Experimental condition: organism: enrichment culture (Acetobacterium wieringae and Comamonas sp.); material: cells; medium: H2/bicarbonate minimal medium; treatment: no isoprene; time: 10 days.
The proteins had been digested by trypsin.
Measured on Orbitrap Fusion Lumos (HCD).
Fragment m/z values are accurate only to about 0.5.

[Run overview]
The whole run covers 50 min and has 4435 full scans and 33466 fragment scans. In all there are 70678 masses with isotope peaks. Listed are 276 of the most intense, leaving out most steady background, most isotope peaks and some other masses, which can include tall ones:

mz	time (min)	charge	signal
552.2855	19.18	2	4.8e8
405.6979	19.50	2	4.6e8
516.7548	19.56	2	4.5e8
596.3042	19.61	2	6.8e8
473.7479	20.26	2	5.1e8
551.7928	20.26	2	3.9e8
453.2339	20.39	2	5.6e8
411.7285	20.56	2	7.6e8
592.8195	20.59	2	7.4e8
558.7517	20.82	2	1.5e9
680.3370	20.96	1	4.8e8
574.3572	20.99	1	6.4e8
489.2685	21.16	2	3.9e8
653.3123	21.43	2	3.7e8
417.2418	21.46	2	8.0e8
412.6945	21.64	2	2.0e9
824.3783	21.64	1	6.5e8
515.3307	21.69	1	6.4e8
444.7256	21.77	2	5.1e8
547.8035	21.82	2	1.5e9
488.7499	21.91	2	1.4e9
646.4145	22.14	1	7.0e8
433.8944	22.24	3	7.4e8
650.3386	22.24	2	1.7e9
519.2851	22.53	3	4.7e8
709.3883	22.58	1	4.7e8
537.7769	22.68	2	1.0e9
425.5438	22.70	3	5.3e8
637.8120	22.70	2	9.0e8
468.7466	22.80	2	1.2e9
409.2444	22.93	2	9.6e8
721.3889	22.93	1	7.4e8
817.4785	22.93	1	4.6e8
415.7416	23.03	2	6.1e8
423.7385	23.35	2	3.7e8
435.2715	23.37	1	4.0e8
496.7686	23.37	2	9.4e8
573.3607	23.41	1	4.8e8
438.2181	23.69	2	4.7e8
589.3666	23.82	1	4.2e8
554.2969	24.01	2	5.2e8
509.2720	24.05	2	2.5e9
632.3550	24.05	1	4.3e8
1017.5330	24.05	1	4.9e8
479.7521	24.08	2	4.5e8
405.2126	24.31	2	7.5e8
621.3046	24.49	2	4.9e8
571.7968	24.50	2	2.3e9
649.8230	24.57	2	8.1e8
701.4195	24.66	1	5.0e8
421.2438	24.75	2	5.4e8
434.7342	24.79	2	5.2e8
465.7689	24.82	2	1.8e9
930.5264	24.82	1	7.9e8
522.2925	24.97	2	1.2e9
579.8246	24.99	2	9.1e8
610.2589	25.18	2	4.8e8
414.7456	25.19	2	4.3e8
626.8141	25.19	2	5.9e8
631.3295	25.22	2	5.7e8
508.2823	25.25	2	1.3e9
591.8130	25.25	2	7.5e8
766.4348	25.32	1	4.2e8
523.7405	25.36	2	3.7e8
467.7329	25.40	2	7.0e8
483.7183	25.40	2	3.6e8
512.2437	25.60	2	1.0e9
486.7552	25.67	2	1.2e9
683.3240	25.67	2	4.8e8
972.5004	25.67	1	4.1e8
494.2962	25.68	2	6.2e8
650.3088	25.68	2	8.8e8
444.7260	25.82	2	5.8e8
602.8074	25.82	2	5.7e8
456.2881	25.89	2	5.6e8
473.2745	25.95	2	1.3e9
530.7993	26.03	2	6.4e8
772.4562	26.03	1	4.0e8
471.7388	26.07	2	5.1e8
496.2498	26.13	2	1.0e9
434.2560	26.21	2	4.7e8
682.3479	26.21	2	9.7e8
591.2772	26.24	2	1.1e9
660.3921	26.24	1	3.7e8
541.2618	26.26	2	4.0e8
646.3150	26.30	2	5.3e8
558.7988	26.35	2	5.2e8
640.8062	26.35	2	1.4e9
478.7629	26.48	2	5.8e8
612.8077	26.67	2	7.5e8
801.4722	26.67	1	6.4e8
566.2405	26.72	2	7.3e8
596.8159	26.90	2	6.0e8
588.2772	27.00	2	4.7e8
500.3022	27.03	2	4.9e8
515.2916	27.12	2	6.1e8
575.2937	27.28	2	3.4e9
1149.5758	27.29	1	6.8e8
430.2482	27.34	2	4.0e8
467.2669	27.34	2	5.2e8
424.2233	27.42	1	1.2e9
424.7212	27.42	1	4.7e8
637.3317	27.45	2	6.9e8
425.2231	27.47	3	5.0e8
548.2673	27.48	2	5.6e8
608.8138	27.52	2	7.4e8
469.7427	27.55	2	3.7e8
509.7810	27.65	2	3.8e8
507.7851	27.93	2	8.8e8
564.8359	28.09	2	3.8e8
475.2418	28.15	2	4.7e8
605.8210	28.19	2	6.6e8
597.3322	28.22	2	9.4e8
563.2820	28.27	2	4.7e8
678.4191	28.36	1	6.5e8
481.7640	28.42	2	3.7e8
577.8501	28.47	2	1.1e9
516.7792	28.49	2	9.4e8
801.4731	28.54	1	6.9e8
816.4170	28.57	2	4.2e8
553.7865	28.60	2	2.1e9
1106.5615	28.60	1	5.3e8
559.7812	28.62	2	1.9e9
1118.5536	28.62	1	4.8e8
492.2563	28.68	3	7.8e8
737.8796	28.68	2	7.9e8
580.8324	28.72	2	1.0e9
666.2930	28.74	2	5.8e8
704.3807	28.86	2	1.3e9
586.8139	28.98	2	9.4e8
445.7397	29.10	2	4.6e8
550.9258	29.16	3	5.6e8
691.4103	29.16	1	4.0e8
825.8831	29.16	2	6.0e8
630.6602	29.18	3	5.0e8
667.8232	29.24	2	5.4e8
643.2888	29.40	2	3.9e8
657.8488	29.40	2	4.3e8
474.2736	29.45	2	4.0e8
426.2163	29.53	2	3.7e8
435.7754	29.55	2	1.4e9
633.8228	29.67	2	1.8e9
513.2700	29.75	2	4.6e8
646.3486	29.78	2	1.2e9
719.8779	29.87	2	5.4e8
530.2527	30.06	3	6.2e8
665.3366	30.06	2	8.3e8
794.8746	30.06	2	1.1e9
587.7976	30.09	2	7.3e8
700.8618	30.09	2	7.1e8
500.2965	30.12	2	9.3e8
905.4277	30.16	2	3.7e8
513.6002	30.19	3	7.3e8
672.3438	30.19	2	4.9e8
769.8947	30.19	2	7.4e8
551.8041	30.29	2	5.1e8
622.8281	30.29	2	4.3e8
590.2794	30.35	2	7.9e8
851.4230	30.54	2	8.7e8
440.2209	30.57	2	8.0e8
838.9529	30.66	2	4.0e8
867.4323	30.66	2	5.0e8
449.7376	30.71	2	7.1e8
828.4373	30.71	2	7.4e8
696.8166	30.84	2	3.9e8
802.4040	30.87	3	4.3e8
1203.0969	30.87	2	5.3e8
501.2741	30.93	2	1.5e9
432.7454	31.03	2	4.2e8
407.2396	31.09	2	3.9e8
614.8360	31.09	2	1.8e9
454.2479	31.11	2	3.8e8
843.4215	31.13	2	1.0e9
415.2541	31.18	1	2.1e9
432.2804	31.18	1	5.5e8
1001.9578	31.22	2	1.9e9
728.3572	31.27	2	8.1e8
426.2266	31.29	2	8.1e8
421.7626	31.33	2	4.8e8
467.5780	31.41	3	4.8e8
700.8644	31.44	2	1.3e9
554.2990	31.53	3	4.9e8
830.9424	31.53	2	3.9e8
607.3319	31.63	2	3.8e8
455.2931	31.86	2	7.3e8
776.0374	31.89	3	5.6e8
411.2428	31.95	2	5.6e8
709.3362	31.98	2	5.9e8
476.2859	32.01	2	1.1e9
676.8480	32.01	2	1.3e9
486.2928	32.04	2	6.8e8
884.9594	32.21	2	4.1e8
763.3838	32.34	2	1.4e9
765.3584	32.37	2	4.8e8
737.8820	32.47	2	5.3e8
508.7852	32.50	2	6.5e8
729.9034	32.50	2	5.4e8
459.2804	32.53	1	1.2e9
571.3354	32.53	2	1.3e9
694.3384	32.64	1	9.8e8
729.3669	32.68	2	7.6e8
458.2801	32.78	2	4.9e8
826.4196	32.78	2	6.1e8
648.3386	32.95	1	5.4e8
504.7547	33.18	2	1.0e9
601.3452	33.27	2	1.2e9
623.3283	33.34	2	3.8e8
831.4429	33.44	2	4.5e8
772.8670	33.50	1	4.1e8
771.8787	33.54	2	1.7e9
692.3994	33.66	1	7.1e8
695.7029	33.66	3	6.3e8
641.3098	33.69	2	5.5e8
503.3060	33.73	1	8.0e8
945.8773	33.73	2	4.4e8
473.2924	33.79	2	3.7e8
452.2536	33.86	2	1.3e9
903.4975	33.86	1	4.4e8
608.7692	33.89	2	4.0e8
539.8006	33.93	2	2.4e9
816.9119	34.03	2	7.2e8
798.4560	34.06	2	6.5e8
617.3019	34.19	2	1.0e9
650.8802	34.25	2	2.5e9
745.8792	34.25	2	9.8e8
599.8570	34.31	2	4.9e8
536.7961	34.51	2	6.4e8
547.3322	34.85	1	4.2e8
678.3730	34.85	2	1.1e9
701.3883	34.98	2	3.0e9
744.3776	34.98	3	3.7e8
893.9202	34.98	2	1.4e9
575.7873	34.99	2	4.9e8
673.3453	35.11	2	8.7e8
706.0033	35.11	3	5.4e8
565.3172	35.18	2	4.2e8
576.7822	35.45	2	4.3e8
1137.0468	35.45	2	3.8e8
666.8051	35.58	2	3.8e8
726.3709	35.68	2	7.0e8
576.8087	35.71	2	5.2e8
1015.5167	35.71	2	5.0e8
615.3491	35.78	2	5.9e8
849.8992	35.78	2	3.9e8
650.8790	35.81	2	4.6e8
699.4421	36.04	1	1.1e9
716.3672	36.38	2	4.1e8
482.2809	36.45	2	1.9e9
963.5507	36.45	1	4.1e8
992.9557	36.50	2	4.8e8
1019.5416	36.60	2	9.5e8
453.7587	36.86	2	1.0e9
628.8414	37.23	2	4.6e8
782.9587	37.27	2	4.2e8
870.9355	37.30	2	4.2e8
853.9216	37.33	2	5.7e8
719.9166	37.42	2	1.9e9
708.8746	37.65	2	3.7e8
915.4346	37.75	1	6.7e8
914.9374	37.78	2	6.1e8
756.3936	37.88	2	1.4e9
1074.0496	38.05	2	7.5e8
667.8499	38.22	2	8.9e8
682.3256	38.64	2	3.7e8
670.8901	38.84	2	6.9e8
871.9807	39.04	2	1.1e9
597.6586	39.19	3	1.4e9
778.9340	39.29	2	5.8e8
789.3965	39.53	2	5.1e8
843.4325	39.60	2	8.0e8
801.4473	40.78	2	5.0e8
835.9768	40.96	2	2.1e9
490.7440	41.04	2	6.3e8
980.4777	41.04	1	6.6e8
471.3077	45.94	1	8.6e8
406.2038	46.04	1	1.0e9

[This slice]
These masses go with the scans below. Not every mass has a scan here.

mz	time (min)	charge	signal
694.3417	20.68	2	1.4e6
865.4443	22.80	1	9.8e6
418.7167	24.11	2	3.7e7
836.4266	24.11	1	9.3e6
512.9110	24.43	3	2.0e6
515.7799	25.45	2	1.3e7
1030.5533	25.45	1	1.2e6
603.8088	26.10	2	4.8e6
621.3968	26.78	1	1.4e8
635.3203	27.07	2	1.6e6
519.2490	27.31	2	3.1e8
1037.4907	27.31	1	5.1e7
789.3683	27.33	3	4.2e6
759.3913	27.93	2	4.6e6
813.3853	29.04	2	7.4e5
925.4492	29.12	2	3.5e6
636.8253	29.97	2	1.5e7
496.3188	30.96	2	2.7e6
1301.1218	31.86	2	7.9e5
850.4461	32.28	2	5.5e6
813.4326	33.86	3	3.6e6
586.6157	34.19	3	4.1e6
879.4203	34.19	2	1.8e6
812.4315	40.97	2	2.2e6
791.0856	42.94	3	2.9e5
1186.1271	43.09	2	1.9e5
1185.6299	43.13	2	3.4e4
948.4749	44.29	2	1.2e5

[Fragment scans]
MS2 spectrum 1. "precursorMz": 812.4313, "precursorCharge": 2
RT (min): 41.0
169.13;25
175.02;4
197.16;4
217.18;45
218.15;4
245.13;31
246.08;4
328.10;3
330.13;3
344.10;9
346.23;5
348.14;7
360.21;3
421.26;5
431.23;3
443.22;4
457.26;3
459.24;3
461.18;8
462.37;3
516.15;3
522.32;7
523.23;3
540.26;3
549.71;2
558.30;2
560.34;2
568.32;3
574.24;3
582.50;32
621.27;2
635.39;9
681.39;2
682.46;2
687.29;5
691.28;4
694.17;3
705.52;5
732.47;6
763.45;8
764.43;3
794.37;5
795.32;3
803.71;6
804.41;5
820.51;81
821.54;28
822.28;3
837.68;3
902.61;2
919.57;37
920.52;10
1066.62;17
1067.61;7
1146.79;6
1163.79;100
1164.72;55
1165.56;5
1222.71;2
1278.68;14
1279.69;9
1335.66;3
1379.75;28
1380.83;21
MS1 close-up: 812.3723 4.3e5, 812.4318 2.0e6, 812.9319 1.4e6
Candidate peptides:
#1 LMTDPFVGQLTFVR: very high, 99%
Peak annotations: 175.02 = y1, 217.18 = a2, 245.13 = b2, 328.10 = b3-18, 346.23 = b3, 421.26 = y3, 443.22 = b4-18, 461.18 = b4, 462.37 = b4 13C, 522.32 = y4, 523.23 = y4 13C, 540.26 = b5-18, 558.30 = b5, 582.50 = y10(2+), 635.39 = y5, 687.29 = b6-18, 763.45 = y6, 764.43 = y6 13C, 804.41 = b7, 820.51 = y7, 821.54 = y7 13C, 902.61 = y8-17, 919.57 = y8, 920.52 = y8 13C, 1066.62 = y9, 1067.61 = y9 13C, 1163.79 = y10, 1164.72 = y10 13C, 1278.68 = y11, 1279.69 = y11 13C, 1379.75 = y12, 1380.83 = y12 13C

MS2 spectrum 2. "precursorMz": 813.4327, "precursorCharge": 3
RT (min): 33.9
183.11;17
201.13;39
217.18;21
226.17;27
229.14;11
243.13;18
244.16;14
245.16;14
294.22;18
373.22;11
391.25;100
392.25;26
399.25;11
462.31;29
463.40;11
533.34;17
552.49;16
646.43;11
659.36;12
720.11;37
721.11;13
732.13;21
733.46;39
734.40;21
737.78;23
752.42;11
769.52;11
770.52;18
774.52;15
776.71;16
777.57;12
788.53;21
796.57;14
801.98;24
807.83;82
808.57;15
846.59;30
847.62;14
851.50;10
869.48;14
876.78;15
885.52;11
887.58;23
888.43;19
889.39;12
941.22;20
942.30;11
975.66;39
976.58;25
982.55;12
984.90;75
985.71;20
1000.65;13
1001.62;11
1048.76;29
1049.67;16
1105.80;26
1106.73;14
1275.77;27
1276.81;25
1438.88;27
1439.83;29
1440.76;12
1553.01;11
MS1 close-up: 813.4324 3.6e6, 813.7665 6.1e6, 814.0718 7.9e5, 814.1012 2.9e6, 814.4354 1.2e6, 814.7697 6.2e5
Candidate peptides:
#1 EVNKSETVIYGDKEISLAAPFK: very high, 99%
Peak annotations: 201.13 = a2, 229.14 = b2, 294.22 = y2, 373.22 = y3-18, 391.25 = y3, 392.25 = y3 13C, 462.31 = y4, 463.40 = y4 13C, 533.34 = y5, 552.49 = y10(2+), 646.43 = y6, 659.36 = a6 or b12-18(2+), 720.11 = y13(2+), 733.46 = y7, 734.40 = y7 13C, 737.78 = y20(3+), 770.52 = b7-18 or y21(3+), 776.71 = y14(2+), 807.83 = prec-18(3+), 846.59 = y8, 847.62 = y8 13C, 869.48 = b8-18, 876.78 = y16(2+), 887.58 = b8, 941.22 = y17(2+), 975.66 = y9, 976.58 = y9 13C, 982.55 = b9-18, 984.90 = y18(2+), 1000.65 = b9, 1048.76 = y19(2+), 1105.80 = y20(2+), 1275.77 = y12, 1276.81 = y12 13C, 1438.88 = y13, 1439.83 = y13 13C

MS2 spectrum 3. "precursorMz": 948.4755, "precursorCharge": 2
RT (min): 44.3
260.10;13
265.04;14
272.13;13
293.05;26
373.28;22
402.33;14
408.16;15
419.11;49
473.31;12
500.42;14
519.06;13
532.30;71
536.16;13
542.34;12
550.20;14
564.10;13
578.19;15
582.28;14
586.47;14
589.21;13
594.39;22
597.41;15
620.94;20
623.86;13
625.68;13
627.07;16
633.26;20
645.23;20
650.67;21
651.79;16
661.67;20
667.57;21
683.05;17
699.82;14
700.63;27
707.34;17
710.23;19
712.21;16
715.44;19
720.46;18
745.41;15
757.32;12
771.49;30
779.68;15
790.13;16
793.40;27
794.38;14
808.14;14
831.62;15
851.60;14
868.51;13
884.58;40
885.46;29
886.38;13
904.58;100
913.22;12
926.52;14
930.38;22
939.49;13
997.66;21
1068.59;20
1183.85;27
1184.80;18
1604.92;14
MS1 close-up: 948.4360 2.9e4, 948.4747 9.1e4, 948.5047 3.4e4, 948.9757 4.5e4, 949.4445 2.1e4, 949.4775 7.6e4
Candidate peptides:
#1 YEDSSMDALLANLALAAK: very high, 99%
Peak annotations: 265.04 = a2, 272.13 = y3-17, 293.05 = b2, 402.33 = y4, 408.16 = b3, 473.31 = y5, 564.10 = b5-18, 582.28 = b5, 586.47 = y6, 700.63 = y7, 771.49 = y8, 884.58 = y9, 939.49 = prec-18(2+), 997.66 = y10, 1068.59 = y11, 1183.85 = y12, 1184.80 = y12 13C

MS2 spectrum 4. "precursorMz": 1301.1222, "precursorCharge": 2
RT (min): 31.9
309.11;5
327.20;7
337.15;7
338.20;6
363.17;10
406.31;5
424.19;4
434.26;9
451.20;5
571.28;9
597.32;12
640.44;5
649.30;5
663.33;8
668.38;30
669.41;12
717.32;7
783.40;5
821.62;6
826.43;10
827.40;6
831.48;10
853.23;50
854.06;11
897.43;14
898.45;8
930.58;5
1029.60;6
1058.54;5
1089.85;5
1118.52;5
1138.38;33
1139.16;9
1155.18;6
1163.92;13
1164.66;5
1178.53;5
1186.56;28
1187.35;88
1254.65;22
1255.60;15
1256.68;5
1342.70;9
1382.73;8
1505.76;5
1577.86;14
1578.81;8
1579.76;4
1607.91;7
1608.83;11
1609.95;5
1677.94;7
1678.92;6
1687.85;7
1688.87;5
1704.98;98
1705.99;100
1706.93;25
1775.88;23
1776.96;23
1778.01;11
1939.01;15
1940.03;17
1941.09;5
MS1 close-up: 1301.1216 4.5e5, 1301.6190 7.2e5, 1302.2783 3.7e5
Candidate peptides:
#1 NDPPPAAYAPPQQPVQVNSYEYR: very high, 99%
Peak annotations: 309.11 = b3-18, 327.20 = b3, 338.20 = y2, 406.31 = b4-18, 424.19 = b4, 663.33 = b7, 717.32 = y5, 826.43 = b8, 827.40 = b8 13C, 831.48 = y6, 853.23 = y14(2+), 897.43 = b9, 898.45 = b9 13C, 930.58 = y7, 1058.54 = y8, 1089.85 = y19(2+), 1138.38 = y20(2+), 1186.56 = y21(2+), 1254.65 = y10, 1255.60 = y10 13C, 1382.73 = y11, 1607.91 = y13, 1687.85 = y14-17, 1688.87 = y14-17 13C, 1704.98 = y14, 1705.99 = y14 13C, 1775.88 = y15, 1776.96 = y15 13C, 1939.01 = y16, 1940.03 = y16 13C

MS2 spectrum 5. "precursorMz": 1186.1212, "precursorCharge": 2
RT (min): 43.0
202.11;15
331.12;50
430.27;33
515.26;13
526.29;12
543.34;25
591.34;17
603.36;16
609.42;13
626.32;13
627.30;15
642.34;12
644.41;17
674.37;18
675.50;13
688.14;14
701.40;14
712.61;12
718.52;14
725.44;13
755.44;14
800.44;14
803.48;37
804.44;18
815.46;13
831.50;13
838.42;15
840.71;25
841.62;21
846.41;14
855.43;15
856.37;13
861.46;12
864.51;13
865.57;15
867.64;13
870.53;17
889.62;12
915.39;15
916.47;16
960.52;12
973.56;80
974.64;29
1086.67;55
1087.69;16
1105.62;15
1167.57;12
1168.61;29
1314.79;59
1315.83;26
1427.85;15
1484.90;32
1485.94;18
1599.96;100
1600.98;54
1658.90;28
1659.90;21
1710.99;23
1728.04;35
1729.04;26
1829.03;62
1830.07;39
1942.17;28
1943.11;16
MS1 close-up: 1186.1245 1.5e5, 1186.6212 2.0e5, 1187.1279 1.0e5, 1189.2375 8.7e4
Candidate peptides:
#1 SNEVLTQN[+0.9840]GIEVIGIEASELVR: high, 95%
Peak annotations: 202.11 = b2, 331.12 = b3, 430.27 = b4, 515.26 = a5, 526.29 = b5-17, 543.34 = b5, 603.36 = y5, 626.32 = b6-18, 627.30 = b6-17, 644.41 = b6, 674.37 = y6, 755.44 = b7-17, 800.44 = y15(2+), 803.48 = y7, 804.44 = y7 13C, 864.51 = y16(2+), 870.53 = b8-17, 915.39 = y17(2+), 916.47 = a9 or y8, 973.56 = y9, 974.64 = y9 13C, 1086.67 = y10, 1087.69 = y10 13C, 1168.61 = b11-18, 1314.79 = y12, 1315.83 = y12 13C, 1427.85 = y13, 1484.90 = y14, 1485.94 = y14 13C, 1599.96 = y15, 1600.98 = y15 13C, 1710.99 = y16-17, 1728.04 = y16, 1729.04 = y16 13C, 1829.03 = y17, 1830.07 = y17 13C, 1942.17 = y18, 1943.11 = y18 13C

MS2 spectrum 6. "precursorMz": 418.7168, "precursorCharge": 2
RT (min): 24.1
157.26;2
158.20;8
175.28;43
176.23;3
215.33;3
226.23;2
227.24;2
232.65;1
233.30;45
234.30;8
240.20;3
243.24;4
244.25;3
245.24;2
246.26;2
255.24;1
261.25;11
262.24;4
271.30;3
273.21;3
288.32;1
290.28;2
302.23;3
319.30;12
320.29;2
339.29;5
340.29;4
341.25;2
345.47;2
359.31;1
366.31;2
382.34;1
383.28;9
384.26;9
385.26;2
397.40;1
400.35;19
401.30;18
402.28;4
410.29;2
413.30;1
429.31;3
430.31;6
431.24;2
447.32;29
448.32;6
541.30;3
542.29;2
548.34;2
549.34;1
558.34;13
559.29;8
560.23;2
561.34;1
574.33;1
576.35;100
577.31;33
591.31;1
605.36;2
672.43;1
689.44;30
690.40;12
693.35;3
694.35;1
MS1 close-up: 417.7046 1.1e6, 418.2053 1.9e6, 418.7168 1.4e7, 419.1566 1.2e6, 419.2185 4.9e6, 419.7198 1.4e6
Candidate peptides:
#1 FLEQGSR: high, 95%
Peak annotations: 158.20 = y1-17, 175.28 = y1, 233.30 = a2, 243.24 = b2-18, 261.25 = b2, 262.24 = y2, 302.23 = y3-17, 319.30 = y3, 429.31 = y4-18, 430.31 = y4-17, 431.24 = y4-17 13C, 447.32 = y4, 448.32 = y4 13C, 558.34 = b5-17 or y5-18, 576.35 = y5, 577.31 = y5 13C, 689.44 = y6, 690.40 = y6 13C

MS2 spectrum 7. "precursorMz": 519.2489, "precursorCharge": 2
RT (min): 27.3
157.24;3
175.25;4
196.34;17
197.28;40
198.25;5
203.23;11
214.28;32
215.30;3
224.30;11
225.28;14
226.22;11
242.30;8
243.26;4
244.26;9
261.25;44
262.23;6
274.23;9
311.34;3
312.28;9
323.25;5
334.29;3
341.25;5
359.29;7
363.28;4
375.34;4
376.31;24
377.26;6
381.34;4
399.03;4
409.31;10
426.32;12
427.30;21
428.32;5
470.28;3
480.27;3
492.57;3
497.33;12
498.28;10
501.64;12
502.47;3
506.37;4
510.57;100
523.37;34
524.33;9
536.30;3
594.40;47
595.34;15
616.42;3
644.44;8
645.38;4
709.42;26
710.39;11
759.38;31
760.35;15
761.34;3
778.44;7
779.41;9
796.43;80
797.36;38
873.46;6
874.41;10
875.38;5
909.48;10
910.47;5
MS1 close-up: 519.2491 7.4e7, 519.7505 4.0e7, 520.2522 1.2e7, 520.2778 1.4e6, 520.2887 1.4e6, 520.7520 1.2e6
Candidate peptides:
#1 QLSDAFDNK: very high, 99%
Peak annotations: 214.28 = a2, 224.30 = b2-18, 225.28 = b2-17, 242.30 = b2, 244.26 = y2-17, 261.25 = y2, 311.34 = b3-18, 312.28 = b3-17, 359.29 = y3-17, 376.31 = y3, 377.26 = y3 13C, 426.32 = b4-18, 427.30 = b4-17, 428.32 = b4-17 13C, 497.33 = b5-18, 506.37 = y4-17, 510.57 = prec-18(2+), 523.37 = y4, 524.33 = y4 13C, 594.40 = y5, 595.34 = y5 13C, 644.44 = b6-18, 709.42 = y6, 710.39 = y6 13C, 759.38 = b7-18, 760.35 = b7-18 13C, 778.44 = y7-18, 779.41 = y7-17, 796.43 = y7, 797.36 = y7 13C, 873.46 = b8-18, 874.41 = b8-17, 875.38 = b8-17 13C, 909.48 = y8, 910.47 = y8 13C

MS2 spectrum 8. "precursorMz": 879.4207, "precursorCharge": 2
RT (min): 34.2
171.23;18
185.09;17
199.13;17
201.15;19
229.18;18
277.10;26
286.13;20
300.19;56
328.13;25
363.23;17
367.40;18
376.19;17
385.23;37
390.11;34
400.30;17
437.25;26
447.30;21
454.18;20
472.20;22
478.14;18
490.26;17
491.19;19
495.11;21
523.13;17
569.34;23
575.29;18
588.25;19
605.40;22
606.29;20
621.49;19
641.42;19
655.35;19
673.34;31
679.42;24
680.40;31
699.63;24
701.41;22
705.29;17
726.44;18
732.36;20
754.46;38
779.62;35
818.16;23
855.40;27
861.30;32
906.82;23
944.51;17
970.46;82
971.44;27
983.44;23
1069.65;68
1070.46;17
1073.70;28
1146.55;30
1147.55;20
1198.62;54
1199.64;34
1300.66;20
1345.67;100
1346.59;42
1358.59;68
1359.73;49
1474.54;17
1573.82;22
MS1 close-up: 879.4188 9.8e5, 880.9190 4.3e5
Candidate peptides:
#1 LADIFEVDEADEHVR: very high, 99%
Peak annotations: 185.09 = b2, 300.19 = b3, 655.35 = y5, 673.34 = y11(2+), 726.44 = y6, 855.40 = y7, 970.46 = y8, 971.44 = y8 13C, 1069.65 = y9, 1070.46 = y9 13C, 1198.62 = y10, 1199.64 = y10 13C, 1345.67 = y11, 1346.59 = y11 13C, 1573.82 = y13

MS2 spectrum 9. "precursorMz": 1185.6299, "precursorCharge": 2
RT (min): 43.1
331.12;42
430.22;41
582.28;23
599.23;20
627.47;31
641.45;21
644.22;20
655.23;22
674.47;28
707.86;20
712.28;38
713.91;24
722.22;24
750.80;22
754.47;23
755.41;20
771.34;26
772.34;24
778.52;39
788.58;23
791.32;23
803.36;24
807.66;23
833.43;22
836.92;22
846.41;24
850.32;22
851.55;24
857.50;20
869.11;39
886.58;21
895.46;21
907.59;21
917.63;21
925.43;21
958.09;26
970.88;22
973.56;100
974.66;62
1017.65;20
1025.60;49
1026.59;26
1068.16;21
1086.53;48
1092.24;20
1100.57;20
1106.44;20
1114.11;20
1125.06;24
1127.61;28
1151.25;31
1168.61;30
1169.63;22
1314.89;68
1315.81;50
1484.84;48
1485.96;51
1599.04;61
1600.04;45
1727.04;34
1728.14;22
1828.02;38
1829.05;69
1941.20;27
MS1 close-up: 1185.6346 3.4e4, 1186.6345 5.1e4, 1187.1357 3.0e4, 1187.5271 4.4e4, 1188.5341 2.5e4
Compared with scan 5, this peptide measures about 0.98 Da lighter. Shared peaks include scan 5's b4, b6, y6, y7, y9, y10, y12 and y14.
Candidate peptides:
#1 SNEVLTQNGIEVIGIEASELVR: very high, 99%
Peak annotations: 331.12 = b3, 430.22 = b4, 627.47 = b6-17, 644.22 = b6, 674.47 = y6, 754.47 = b7-18, 803.36 = y7, 886.58 = b8, 925.43 = b9-18, 973.56 = y9, 974.66 = y9 13C, 1086.53 = y10, 1168.61 = b11-17 or y11-17, 1314.89 = y12, 1315.81 = y12 13C, 1484.84 = y14, 1485.96 = y14 13C, 1599.04 = y15, 1600.04 = y15 13C, 1727.04 = y16, 1728.14 = y16 13C, 1828.02 = y17, 1941.20 = y18

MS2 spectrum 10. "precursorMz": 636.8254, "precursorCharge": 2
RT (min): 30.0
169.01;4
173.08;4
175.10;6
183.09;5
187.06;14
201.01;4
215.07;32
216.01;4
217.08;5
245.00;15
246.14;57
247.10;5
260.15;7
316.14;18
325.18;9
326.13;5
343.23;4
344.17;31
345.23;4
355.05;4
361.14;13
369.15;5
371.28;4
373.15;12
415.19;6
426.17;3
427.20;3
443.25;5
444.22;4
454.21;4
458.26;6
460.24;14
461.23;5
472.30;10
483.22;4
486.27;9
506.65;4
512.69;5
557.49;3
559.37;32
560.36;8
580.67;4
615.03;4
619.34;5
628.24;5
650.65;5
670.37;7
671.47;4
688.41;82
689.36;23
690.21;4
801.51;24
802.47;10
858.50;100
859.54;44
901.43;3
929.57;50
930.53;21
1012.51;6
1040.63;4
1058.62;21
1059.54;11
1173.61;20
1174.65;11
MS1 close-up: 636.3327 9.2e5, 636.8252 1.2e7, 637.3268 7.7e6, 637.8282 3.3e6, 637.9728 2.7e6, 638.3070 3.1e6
Candidate peptides:
#1 VDEAGIEVVDAR: very high, 99%
Peak annotations: 175.10 = y1, 187.06 = a2, 215.07 = b2, 246.14 = y2, 316.14 = a3, 343.23 = y3-18, 344.17 = b3, 361.14 = y3, 415.19 = b4, 443.25 = y4-17, 454.21 = b5-18, 460.24 = y4, 461.23 = y4 13C, 472.30 = b5, 559.37 = y5, 560.36 = y5 13C, 670.37 = y6-18, 671.47 = y6-18 13C, 688.41 = y6, 689.36 = y6 13C, 801.51 = y7, 802.47 = y7 13C, 858.50 = y8, 859.54 = y8 13C, 929.57 = y9, 930.53 = y9 13C, 1040.63 = y10-18, 1058.62 = y10, 1059.54 = y10 13C, 1173.61 = y11, 1174.65 = y11 13C

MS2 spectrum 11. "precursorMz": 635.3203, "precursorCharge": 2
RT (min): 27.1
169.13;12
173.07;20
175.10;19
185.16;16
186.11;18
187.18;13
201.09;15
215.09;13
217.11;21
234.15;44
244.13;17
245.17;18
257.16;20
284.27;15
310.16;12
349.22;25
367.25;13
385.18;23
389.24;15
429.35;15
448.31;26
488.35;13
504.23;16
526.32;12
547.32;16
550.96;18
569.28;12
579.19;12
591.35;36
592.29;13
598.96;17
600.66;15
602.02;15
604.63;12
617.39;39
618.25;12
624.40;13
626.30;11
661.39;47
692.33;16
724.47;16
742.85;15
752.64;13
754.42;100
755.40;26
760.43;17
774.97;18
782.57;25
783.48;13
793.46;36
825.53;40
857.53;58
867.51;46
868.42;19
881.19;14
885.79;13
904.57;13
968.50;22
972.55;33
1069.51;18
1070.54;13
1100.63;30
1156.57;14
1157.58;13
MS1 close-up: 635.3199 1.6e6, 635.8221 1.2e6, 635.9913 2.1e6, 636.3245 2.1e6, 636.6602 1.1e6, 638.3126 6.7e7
Candidate peptides:
#1 LSTTLYSDNQK: very high, 99%
Peak annotations: 201.09 = b2, 257.16 = y2-18, 284.27 = b3-18, 385.18 = b4-18, 389.24 = y3, 488.35 = a5, 504.23 = y4, 591.35 = y5, 592.29 = y5 13C, 626.30 = prec-18(2+), 661.39 = b6-18, 754.42 = y6, 755.40 = y6 13C, 867.51 = y7, 868.42 = y7 13C, 968.50 = y8, 1069.51 = y9, 1070.54 = y9 13C, 1156.57 = y10

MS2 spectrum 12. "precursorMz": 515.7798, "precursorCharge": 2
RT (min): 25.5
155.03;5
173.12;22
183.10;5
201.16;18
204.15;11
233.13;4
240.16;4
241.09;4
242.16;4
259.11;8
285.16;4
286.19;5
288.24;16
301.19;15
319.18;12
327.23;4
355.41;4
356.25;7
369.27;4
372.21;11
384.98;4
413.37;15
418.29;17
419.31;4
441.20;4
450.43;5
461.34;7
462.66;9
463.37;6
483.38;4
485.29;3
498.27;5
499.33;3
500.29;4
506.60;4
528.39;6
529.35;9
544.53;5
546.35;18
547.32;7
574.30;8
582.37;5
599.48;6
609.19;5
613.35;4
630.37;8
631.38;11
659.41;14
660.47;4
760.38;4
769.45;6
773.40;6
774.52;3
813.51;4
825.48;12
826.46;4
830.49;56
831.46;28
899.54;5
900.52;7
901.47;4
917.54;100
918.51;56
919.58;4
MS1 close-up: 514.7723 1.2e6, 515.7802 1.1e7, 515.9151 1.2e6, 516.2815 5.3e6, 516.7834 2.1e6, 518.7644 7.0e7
Candidate peptides:
#1 ISGNIQVDGK: very high, 99%
Peak annotations: 173.12 = a2, 183.10 = b2-18, 201.16 = b2, 204.15 = y2, 240.16 = b3-18, 301.19 = y3-18, 319.18 = y3, 372.21 = b4, 418.29 = y4, 419.31 = y4 13C, 485.29 = b5, 528.39 = y5-18, 529.35 = y5-17, 546.35 = y5, 547.32 = y5 13C, 613.35 = b6, 659.41 = y6, 660.47 = y6 13C, 773.40 = y7, 774.52 = y7 13C, 813.51 = y8-17, 830.49 = y8, 831.46 = y8 13C, 899.54 = y9-18, 900.52 = y9-17, 901.47 = y9-17 13C, 917.54 = y9, 918.51 = y9 13C

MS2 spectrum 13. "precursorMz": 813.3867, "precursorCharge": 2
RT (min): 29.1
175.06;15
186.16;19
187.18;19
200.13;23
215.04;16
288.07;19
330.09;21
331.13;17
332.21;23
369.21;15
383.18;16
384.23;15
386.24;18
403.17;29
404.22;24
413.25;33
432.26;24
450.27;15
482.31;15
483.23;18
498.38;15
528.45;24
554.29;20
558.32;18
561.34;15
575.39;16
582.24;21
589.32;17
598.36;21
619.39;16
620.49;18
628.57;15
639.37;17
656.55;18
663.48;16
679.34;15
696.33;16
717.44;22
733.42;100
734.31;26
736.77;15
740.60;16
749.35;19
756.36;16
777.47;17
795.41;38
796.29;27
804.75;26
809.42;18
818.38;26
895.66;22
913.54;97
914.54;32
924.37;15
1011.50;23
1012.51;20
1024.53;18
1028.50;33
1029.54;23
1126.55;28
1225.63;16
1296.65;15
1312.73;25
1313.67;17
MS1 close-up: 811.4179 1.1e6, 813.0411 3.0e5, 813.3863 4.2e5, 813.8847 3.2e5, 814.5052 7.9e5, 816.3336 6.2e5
Candidate peptides:
#1 LTDAVDSFGTESQQK: very high, 99%
Peak annotations: 187.18 = a2, 215.04 = b2, 330.09 = b3, 383.18 = b4-18, 386.24 = y3-17, 403.17 = y3, 482.31 = b5-18, 619.39 = y5, 777.47 = y7, 924.37 = y8, 1011.50 = y9, 1126.55 = y10, 1225.63 = y11, 1296.65 = y12

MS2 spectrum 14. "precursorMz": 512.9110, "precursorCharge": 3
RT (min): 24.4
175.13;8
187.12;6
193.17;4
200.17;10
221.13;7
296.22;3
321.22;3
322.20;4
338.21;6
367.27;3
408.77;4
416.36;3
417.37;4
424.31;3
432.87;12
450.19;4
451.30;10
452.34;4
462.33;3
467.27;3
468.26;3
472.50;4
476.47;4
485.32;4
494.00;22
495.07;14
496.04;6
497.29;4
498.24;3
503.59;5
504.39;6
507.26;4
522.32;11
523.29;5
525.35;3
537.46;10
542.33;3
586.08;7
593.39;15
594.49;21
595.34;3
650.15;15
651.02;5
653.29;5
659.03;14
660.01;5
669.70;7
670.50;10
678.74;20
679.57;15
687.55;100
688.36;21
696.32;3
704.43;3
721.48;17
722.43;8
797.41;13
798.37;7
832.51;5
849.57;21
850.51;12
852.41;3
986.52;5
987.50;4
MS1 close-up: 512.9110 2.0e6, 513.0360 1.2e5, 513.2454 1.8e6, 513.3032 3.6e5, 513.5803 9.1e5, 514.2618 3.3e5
Candidate peptides:
#1 YGENSHQQAALYR: very high, 99%
Peak annotations: 175.13 = y1, 193.17 = a2, 221.13 = b2, 321.22 = y2-17, 322.20 = a3, 338.21 = y2, 408.77 = b7(2+), 451.30 = y3, 494.00 = y8(2+), 522.32 = y4, 537.46 = y9(2+), 593.39 = y5, 594.49 = y10(2+), 659.03 = y11(2+), 687.55 = y12(2+), 704.43 = y6-17, 721.48 = y6, 722.43 = y6 13C, 832.51 = y7-17, 849.57 = y7, 850.51 = y7 13C, 986.52 = y8, 987.50 = y8 13C

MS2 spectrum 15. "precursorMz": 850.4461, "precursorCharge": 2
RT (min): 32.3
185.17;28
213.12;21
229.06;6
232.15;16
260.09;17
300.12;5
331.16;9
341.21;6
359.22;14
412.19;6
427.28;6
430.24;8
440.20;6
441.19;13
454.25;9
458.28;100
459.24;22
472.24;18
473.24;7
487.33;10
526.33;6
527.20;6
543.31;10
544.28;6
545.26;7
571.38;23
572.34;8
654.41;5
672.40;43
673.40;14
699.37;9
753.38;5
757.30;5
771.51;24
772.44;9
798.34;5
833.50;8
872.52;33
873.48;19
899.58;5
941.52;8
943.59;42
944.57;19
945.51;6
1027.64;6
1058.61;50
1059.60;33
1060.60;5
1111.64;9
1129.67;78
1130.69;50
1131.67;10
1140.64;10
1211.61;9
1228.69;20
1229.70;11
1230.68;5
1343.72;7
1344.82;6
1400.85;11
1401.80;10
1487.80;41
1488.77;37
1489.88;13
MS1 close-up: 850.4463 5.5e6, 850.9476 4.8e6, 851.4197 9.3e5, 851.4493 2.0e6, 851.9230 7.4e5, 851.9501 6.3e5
Candidate peptides:
#1 LVSGDVADATVTIPEGR: very high, 99%
Peak annotations: 185.17 = a2, 213.12 = b2, 232.15 = y2, 300.12 = b3, 440.20 = y4-18, 441.19 = y4-17, 454.25 = b5-18, 458.28 = y4, 459.24 = y4 13C, 472.24 = b5, 473.24 = b5 13C, 543.31 = a6, 571.38 = y5 or b6, 654.41 = y6-18, 672.40 = y6, 673.40 = y6 13C, 757.30 = b8, 771.51 = y7, 772.44 = y7 13C, 872.52 = y8, 873.48 = y8 13C, 943.59 = y9, 944.57 = y9 13C, 1058.61 = y10, 1059.60 = y10 13C, 1111.64 = b12-18 or y11-18, 1129.67 = y11, 1130.69 = y11 13C, 1211.61 = y12-17, 1228.69 = y12, 1229.70 = y12 13C, 1343.72 = y13, 1344.82 = y13 13C, 1400.85 = y14, 1401.80 = y14 13C, 1487.80 = y15, 1488.77 = y15 13C

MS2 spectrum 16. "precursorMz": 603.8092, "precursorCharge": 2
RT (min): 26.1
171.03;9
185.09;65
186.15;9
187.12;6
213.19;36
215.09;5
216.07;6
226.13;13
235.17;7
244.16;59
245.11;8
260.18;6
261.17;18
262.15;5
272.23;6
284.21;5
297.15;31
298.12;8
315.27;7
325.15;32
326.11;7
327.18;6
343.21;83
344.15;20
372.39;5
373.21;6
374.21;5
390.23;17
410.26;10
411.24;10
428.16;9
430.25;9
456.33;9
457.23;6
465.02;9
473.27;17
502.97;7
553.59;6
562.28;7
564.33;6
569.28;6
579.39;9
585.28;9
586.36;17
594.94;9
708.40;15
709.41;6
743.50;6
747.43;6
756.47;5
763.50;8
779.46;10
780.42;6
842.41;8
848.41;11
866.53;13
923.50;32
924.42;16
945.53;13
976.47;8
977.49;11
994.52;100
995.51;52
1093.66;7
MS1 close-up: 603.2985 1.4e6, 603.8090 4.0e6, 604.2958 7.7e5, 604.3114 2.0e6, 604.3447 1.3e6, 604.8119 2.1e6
Candidate peptides:
#1 LVAGSAENNFGK: very high, 99%
Peak annotations: 185.09 = a2, 213.19 = b2, 284.21 = b3, 390.23 = y7(2+), 410.26 = b5-18, 562.28 = y5-17, 579.39 = y5, 594.94 = prec-18(2+), 708.40 = y6, 709.41 = y6 13C, 779.46 = y7, 780.42 = y7 13C, 848.41 = y8-18, 866.53 = y8, 923.50 = y9, 924.42 = y9 13C, 976.47 = y10-18, 977.49 = y10-17, 994.52 = y10, 995.51 = y10 13C, 1093.66 = y11

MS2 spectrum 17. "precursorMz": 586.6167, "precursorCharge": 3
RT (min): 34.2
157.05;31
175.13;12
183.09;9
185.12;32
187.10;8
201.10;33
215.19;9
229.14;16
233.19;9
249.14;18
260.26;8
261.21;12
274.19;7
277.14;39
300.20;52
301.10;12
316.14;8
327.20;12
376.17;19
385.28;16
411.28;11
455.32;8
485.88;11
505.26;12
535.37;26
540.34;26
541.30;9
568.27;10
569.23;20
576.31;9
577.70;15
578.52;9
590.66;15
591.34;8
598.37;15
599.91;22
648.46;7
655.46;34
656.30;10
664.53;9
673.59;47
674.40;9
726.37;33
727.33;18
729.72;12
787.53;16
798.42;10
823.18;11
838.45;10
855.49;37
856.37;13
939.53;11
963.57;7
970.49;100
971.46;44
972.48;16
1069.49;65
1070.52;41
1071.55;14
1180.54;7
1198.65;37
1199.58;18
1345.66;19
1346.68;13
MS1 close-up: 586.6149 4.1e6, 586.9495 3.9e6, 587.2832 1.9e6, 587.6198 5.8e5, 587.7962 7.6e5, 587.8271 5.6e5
Same neutral mass as scan 8, in a different charge state and at about the same time. The peaks in common include scan 8's y5, y6, y7, y8, y9, y10, y11 and y11(2+).
Candidate peptides:
#1 LADIFEVDEADEHVR: very high, 99%
Peak annotations: 157.05 = a2 or y1-18, 175.13 = y1, 185.12 = b2, 274.19 = y2, 300.20 = b3, 385.28 = a4, 411.28 = y3, 485.88 = y8(2+), 535.37 = y9(2+), 540.34 = y4, 541.30 = y4 13C, 599.91 = y10(2+), 655.46 = y5, 656.30 = y5 13C, 664.53 = y11-18(2+), 673.59 = y11(2+), 726.37 = y6, 727.33 = y6 13C, 787.53 = y13(2+), 823.18 = y14(2+), 838.45 = y7-17, 855.49 = y7, 856.37 = y7 13C, 970.49 = y8, 971.46 = y8 13C, 1069.49 = y9, 1070.52 = y9 13C, 1180.54 = y10-18, 1198.65 = y10, 1199.58 = y10 13C, 1345.66 = y11, 1346.68 = y11 13C

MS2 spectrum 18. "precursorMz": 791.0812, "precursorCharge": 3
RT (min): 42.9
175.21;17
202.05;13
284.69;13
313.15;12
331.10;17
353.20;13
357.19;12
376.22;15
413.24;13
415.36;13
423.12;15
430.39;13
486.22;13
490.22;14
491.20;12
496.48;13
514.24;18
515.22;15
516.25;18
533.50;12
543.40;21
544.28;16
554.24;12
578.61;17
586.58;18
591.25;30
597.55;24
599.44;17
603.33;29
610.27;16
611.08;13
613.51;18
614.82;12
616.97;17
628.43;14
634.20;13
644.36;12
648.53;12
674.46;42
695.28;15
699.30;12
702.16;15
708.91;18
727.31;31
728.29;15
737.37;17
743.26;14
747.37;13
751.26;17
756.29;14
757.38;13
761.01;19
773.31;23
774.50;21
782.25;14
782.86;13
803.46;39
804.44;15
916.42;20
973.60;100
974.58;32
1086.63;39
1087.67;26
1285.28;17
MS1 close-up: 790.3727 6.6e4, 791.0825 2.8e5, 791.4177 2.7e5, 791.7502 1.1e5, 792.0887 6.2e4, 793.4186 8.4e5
Same neutral mass as scan 5, at another charge and at about the same time. Recurring here: scan 5's b4, b5, b6, y5, y6, y7, y9 and y10.
Candidate peptides:
#1 SNEVLTQN[+0.9840]GIEVIGIEASELVR: moderate, 80%
#2 SNEVLTQ[+0.9840]NGIEVIGIEASELVR: very low, 10%
Peak annotations (first sequence): 175.21 = y1, 202.05 = b2, 313.15 = b3-18, 331.10 = b3, 413.24 = b4-17, 430.39 = b4, 516.25 = y4, 543.40 = b5, 603.33 = y5, 644.36 = b6, 674.46 = y6, 743.26 = y14(2+), 803.46 = y7, 804.44 = y7 13C, 916.42 = y8 or a9, 973.60 = y9, 974.58 = y9 13C, 1086.63 = y10, 1087.67 = y10 13C

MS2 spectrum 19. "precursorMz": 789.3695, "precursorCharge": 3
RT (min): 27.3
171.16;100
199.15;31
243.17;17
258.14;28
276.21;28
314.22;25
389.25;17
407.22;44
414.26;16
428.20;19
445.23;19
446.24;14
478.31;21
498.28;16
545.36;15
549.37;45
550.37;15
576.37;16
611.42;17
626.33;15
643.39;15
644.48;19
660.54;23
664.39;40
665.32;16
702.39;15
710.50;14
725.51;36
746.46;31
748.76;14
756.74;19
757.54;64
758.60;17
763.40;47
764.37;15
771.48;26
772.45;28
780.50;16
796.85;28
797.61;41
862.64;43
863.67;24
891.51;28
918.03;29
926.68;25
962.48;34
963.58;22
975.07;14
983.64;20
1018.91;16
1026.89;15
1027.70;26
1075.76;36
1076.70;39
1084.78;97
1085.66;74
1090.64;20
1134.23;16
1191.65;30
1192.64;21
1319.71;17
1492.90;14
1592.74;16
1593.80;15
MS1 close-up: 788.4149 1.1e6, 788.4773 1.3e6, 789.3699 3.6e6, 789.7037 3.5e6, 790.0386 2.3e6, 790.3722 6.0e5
Candidate peptides:
#1 VVDSNQMTGDKTQAQVDAAMEK: very high, 99%
Peak annotations: 171.16 = a2, 199.15 = b2, 258.14 = y2-18 or b5(2+), 276.21 = y2, 314.22 = b3, 389.25 = y3-18, 407.22 = y3, 478.31 = y4, 498.28 = b5-17 or y14(3+), 549.37 = y5, 550.37 = y5 13C, 626.33 = b6-17, 643.39 = b6, 660.54 = y12(2+), 664.39 = y6, 665.32 = y6 13C, 746.46 = y14(2+), 756.74 = y21(3+), 763.40 = y7, 764.37 = y7 13C, 796.85 = y15(2+), 862.64 = y16(2+), 891.51 = y8, 926.68 = y17(2+), 962.48 = y9, 963.58 = y9 13C, 983.64 = y18(2+), 1026.89 = y19(2+), 1075.76 = y20-18(2+), 1084.78 = y20(2+), 1090.64 = y10, 1134.23 = y21(2+), 1191.65 = y11, 1192.64 = y11 13C, 1319.71 = y12, 1592.74 = y15, 1593.80 = y15 13C

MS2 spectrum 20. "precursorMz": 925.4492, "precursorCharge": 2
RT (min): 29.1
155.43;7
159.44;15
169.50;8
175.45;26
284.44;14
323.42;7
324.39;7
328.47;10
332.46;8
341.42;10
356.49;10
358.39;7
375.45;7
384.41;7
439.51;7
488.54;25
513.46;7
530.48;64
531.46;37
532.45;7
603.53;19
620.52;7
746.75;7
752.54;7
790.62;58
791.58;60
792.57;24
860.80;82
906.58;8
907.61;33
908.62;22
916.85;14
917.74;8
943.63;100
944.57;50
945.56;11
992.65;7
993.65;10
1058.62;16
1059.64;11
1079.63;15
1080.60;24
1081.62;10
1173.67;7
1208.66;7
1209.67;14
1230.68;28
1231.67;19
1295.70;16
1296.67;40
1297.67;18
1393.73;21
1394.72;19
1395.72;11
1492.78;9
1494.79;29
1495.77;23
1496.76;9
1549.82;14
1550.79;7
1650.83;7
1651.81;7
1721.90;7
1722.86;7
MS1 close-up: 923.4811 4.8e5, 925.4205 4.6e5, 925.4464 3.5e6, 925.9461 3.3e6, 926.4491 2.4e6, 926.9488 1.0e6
Candidate peptides:
#1 KAGVTYGDDPQDDISIR: very high, 99%
Peak annotations: 175.45 = y1, 328.47 = a4, 356.49 = b4, 358.39 = y3-17, 375.45 = y3, 439.51 = b5-18, 488.54 = y4, 603.53 = y5, 620.52 = b6, 792.57 = b8, 907.61 = b9, 908.62 = b9 13C, 916.85 = prec-18(2+), 943.63 = y8, 944.57 = y8 13C, 1058.62 = y9, 1059.64 = y9 13C, 1173.67 = y10, 1230.68 = y11, 1231.67 = y11 13C, 1393.73 = y12, 1394.72 = y12 13C, 1494.79 = y13, 1495.77 = y13 13C, 1650.83 = y15, 1651.81 = y15 13C, 1721.90 = y16, 1722.86 = y16 13C

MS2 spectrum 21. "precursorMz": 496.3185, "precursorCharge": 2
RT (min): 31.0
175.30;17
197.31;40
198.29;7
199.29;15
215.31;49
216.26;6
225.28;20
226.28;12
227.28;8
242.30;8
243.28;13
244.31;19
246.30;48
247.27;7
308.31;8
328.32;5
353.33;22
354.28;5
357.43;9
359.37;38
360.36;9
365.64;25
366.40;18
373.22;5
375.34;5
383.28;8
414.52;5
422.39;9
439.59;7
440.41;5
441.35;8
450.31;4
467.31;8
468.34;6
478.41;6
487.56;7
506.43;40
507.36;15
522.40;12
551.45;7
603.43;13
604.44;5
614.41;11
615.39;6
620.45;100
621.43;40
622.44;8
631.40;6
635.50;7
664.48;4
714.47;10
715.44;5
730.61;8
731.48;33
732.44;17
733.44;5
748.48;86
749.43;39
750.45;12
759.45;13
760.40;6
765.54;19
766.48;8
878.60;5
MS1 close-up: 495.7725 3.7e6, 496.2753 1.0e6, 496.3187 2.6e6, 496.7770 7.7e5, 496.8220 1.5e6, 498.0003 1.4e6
Candidate peptides:
#1 LLTLHGIPK: very high, 99%
Peak annotations: 199.29 = a2, 244.31 = y2, 328.32 = b3, 357.43 = y3, 383.28 = y7(2+), 441.35 = b4, 487.56 = prec-18(2+), 551.45 = y5, 635.50 = b6, 664.48 = y6, 730.61 = b7-18, 748.48 = b7, 749.43 = b7 13C, 765.54 = y7, 766.48 = y7 13C, 878.60 = y8

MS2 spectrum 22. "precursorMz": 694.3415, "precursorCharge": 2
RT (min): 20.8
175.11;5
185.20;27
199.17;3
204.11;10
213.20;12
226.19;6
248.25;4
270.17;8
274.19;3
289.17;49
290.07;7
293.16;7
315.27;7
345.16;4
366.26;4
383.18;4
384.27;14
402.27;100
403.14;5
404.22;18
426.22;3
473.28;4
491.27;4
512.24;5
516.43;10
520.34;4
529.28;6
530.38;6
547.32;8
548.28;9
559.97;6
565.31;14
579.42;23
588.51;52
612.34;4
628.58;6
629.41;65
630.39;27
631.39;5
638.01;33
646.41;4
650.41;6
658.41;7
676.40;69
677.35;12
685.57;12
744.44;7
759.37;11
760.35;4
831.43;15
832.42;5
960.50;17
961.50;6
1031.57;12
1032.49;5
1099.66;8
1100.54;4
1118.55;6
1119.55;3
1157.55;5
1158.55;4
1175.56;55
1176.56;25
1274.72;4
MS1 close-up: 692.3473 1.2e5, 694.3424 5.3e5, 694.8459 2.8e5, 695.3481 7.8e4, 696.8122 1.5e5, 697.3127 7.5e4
Candidate peptides:
#1 IVGSAESDPKN[+0.9840]NR: high, 95%
Peak annotations: 175.11 = y1, 185.20 = a2, 213.20 = b2, 270.17 = b3, 289.17 = y2, 404.22 = y3, 516.43 = y9(2+), 529.28 = a6, 559.97 = y10(2+), 579.42 = y11-18(2+), 588.51 = y11(2+), 612.34 = y5-17, 629.41 = y5, 630.39 = y5 13C, 638.01 = y12(2+), 685.57 = prec-18(2+), 744.44 = y6, 759.37 = b8, 760.35 = b8 13C, 831.43 = y7, 832.42 = y7 13C, 960.50 = y8, 961.50 = y8 13C, 1031.57 = y9, 1032.49 = y9 13C, 1099.66 = b11, 1118.55 = y10, 1119.55 = y10 13C, 1157.55 = y11-18, 1175.56 = y11, 1176.56 = y11 13C, 1274.72 = y12

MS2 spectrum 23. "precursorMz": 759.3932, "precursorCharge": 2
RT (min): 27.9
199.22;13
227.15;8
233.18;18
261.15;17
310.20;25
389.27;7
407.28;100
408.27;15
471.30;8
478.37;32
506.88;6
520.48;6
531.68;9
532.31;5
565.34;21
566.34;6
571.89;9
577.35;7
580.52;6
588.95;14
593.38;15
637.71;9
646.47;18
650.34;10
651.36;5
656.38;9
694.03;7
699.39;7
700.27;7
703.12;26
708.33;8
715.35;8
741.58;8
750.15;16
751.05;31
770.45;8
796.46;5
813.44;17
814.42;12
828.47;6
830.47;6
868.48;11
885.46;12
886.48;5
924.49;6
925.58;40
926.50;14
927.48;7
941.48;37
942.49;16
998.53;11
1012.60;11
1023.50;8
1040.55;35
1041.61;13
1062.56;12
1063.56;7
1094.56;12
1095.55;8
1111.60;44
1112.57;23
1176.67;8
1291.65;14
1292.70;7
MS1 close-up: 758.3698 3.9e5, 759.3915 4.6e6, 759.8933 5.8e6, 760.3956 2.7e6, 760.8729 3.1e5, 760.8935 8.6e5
Candidate peptides:
#1 ILDNHGYQVAPYK: very high, 99%
Peak annotations: 199.22 = a2, 227.15 = b2, 310.20 = y2, 389.27 = y3-18, 407.28 = y3, 408.27 = y3 13C, 471.30 = b8(2+), 478.37 = y4, 565.34 = a5, 577.35 = y5, 588.95 = y10(2+), 593.38 = b5, 646.47 = y11(2+), 650.34 = b6, 651.36 = b6 13C, 694.03 = y12-18(2+), 703.12 = y12(2+), 796.46 = b7-17, 813.44 = b7, 868.48 = y7, 924.49 = b8-17, 925.58 = y8, 926.50 = y8 13C, 941.48 = b8, 942.49 = b8 13C, 1012.60 = a9, 1023.50 = b9-17, 1040.55 = b9, 1041.61 = b9 13C, 1062.56 = y9, 1063.56 = y9 13C, 1094.56 = b10-17, 1095.55 = b10-17 13C, 1111.60 = b10, 1112.57 = b10 13C, 1176.67 = y10, 1291.65 = y11, 1292.70 = y11 13C

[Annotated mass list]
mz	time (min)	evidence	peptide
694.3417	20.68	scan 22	IVGSAESDPKN[+0.9840]NR
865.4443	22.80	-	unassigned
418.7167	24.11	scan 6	FLEQGSR
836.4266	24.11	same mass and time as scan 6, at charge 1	FLEQGSR
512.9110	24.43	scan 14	YGENSHQQAALYR
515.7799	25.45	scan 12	ISGNIQVDGK
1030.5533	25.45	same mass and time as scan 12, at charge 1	ISGNIQVDGK
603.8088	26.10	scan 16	LVAGSAENNFGK
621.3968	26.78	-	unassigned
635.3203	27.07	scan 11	LSTTLYSDNQK
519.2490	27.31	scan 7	QLSDAFDNK
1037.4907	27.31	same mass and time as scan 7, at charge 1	QLSDAFDNK
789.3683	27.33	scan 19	VVDSNQMTGDKTQAQVDAAMEK
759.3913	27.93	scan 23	ILDNHGYQVAPYK
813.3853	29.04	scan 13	LTDAVDSFGTESQQK
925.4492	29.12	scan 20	KAGVTYGDDPQDDISIR
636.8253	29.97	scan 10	VDEAGIEVVDAR
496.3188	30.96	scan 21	LLTLHGIPK
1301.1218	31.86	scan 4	NDPPPAAYAPPQQPVQVNSYEYR
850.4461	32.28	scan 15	LVSGDVADATVTIPEGR
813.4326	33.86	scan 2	EVNKSETVIYGDKEISLAAPFK
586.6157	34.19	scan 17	LADIFEVDEADEHVR
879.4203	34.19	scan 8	LADIFEVDEADEHVR
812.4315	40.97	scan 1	LMTDPFVGQLTFVR
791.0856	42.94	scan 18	SNEVLTQN[+0.9840]GIEVIGIEASELVR (uncertain)
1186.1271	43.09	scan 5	SNEVLTQN[+0.9840]GIEVIGIEASELVR
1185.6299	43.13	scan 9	SNEVLTQNGIEVIGIEASELVR
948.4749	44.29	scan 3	YEDSSMDALLANLALAAK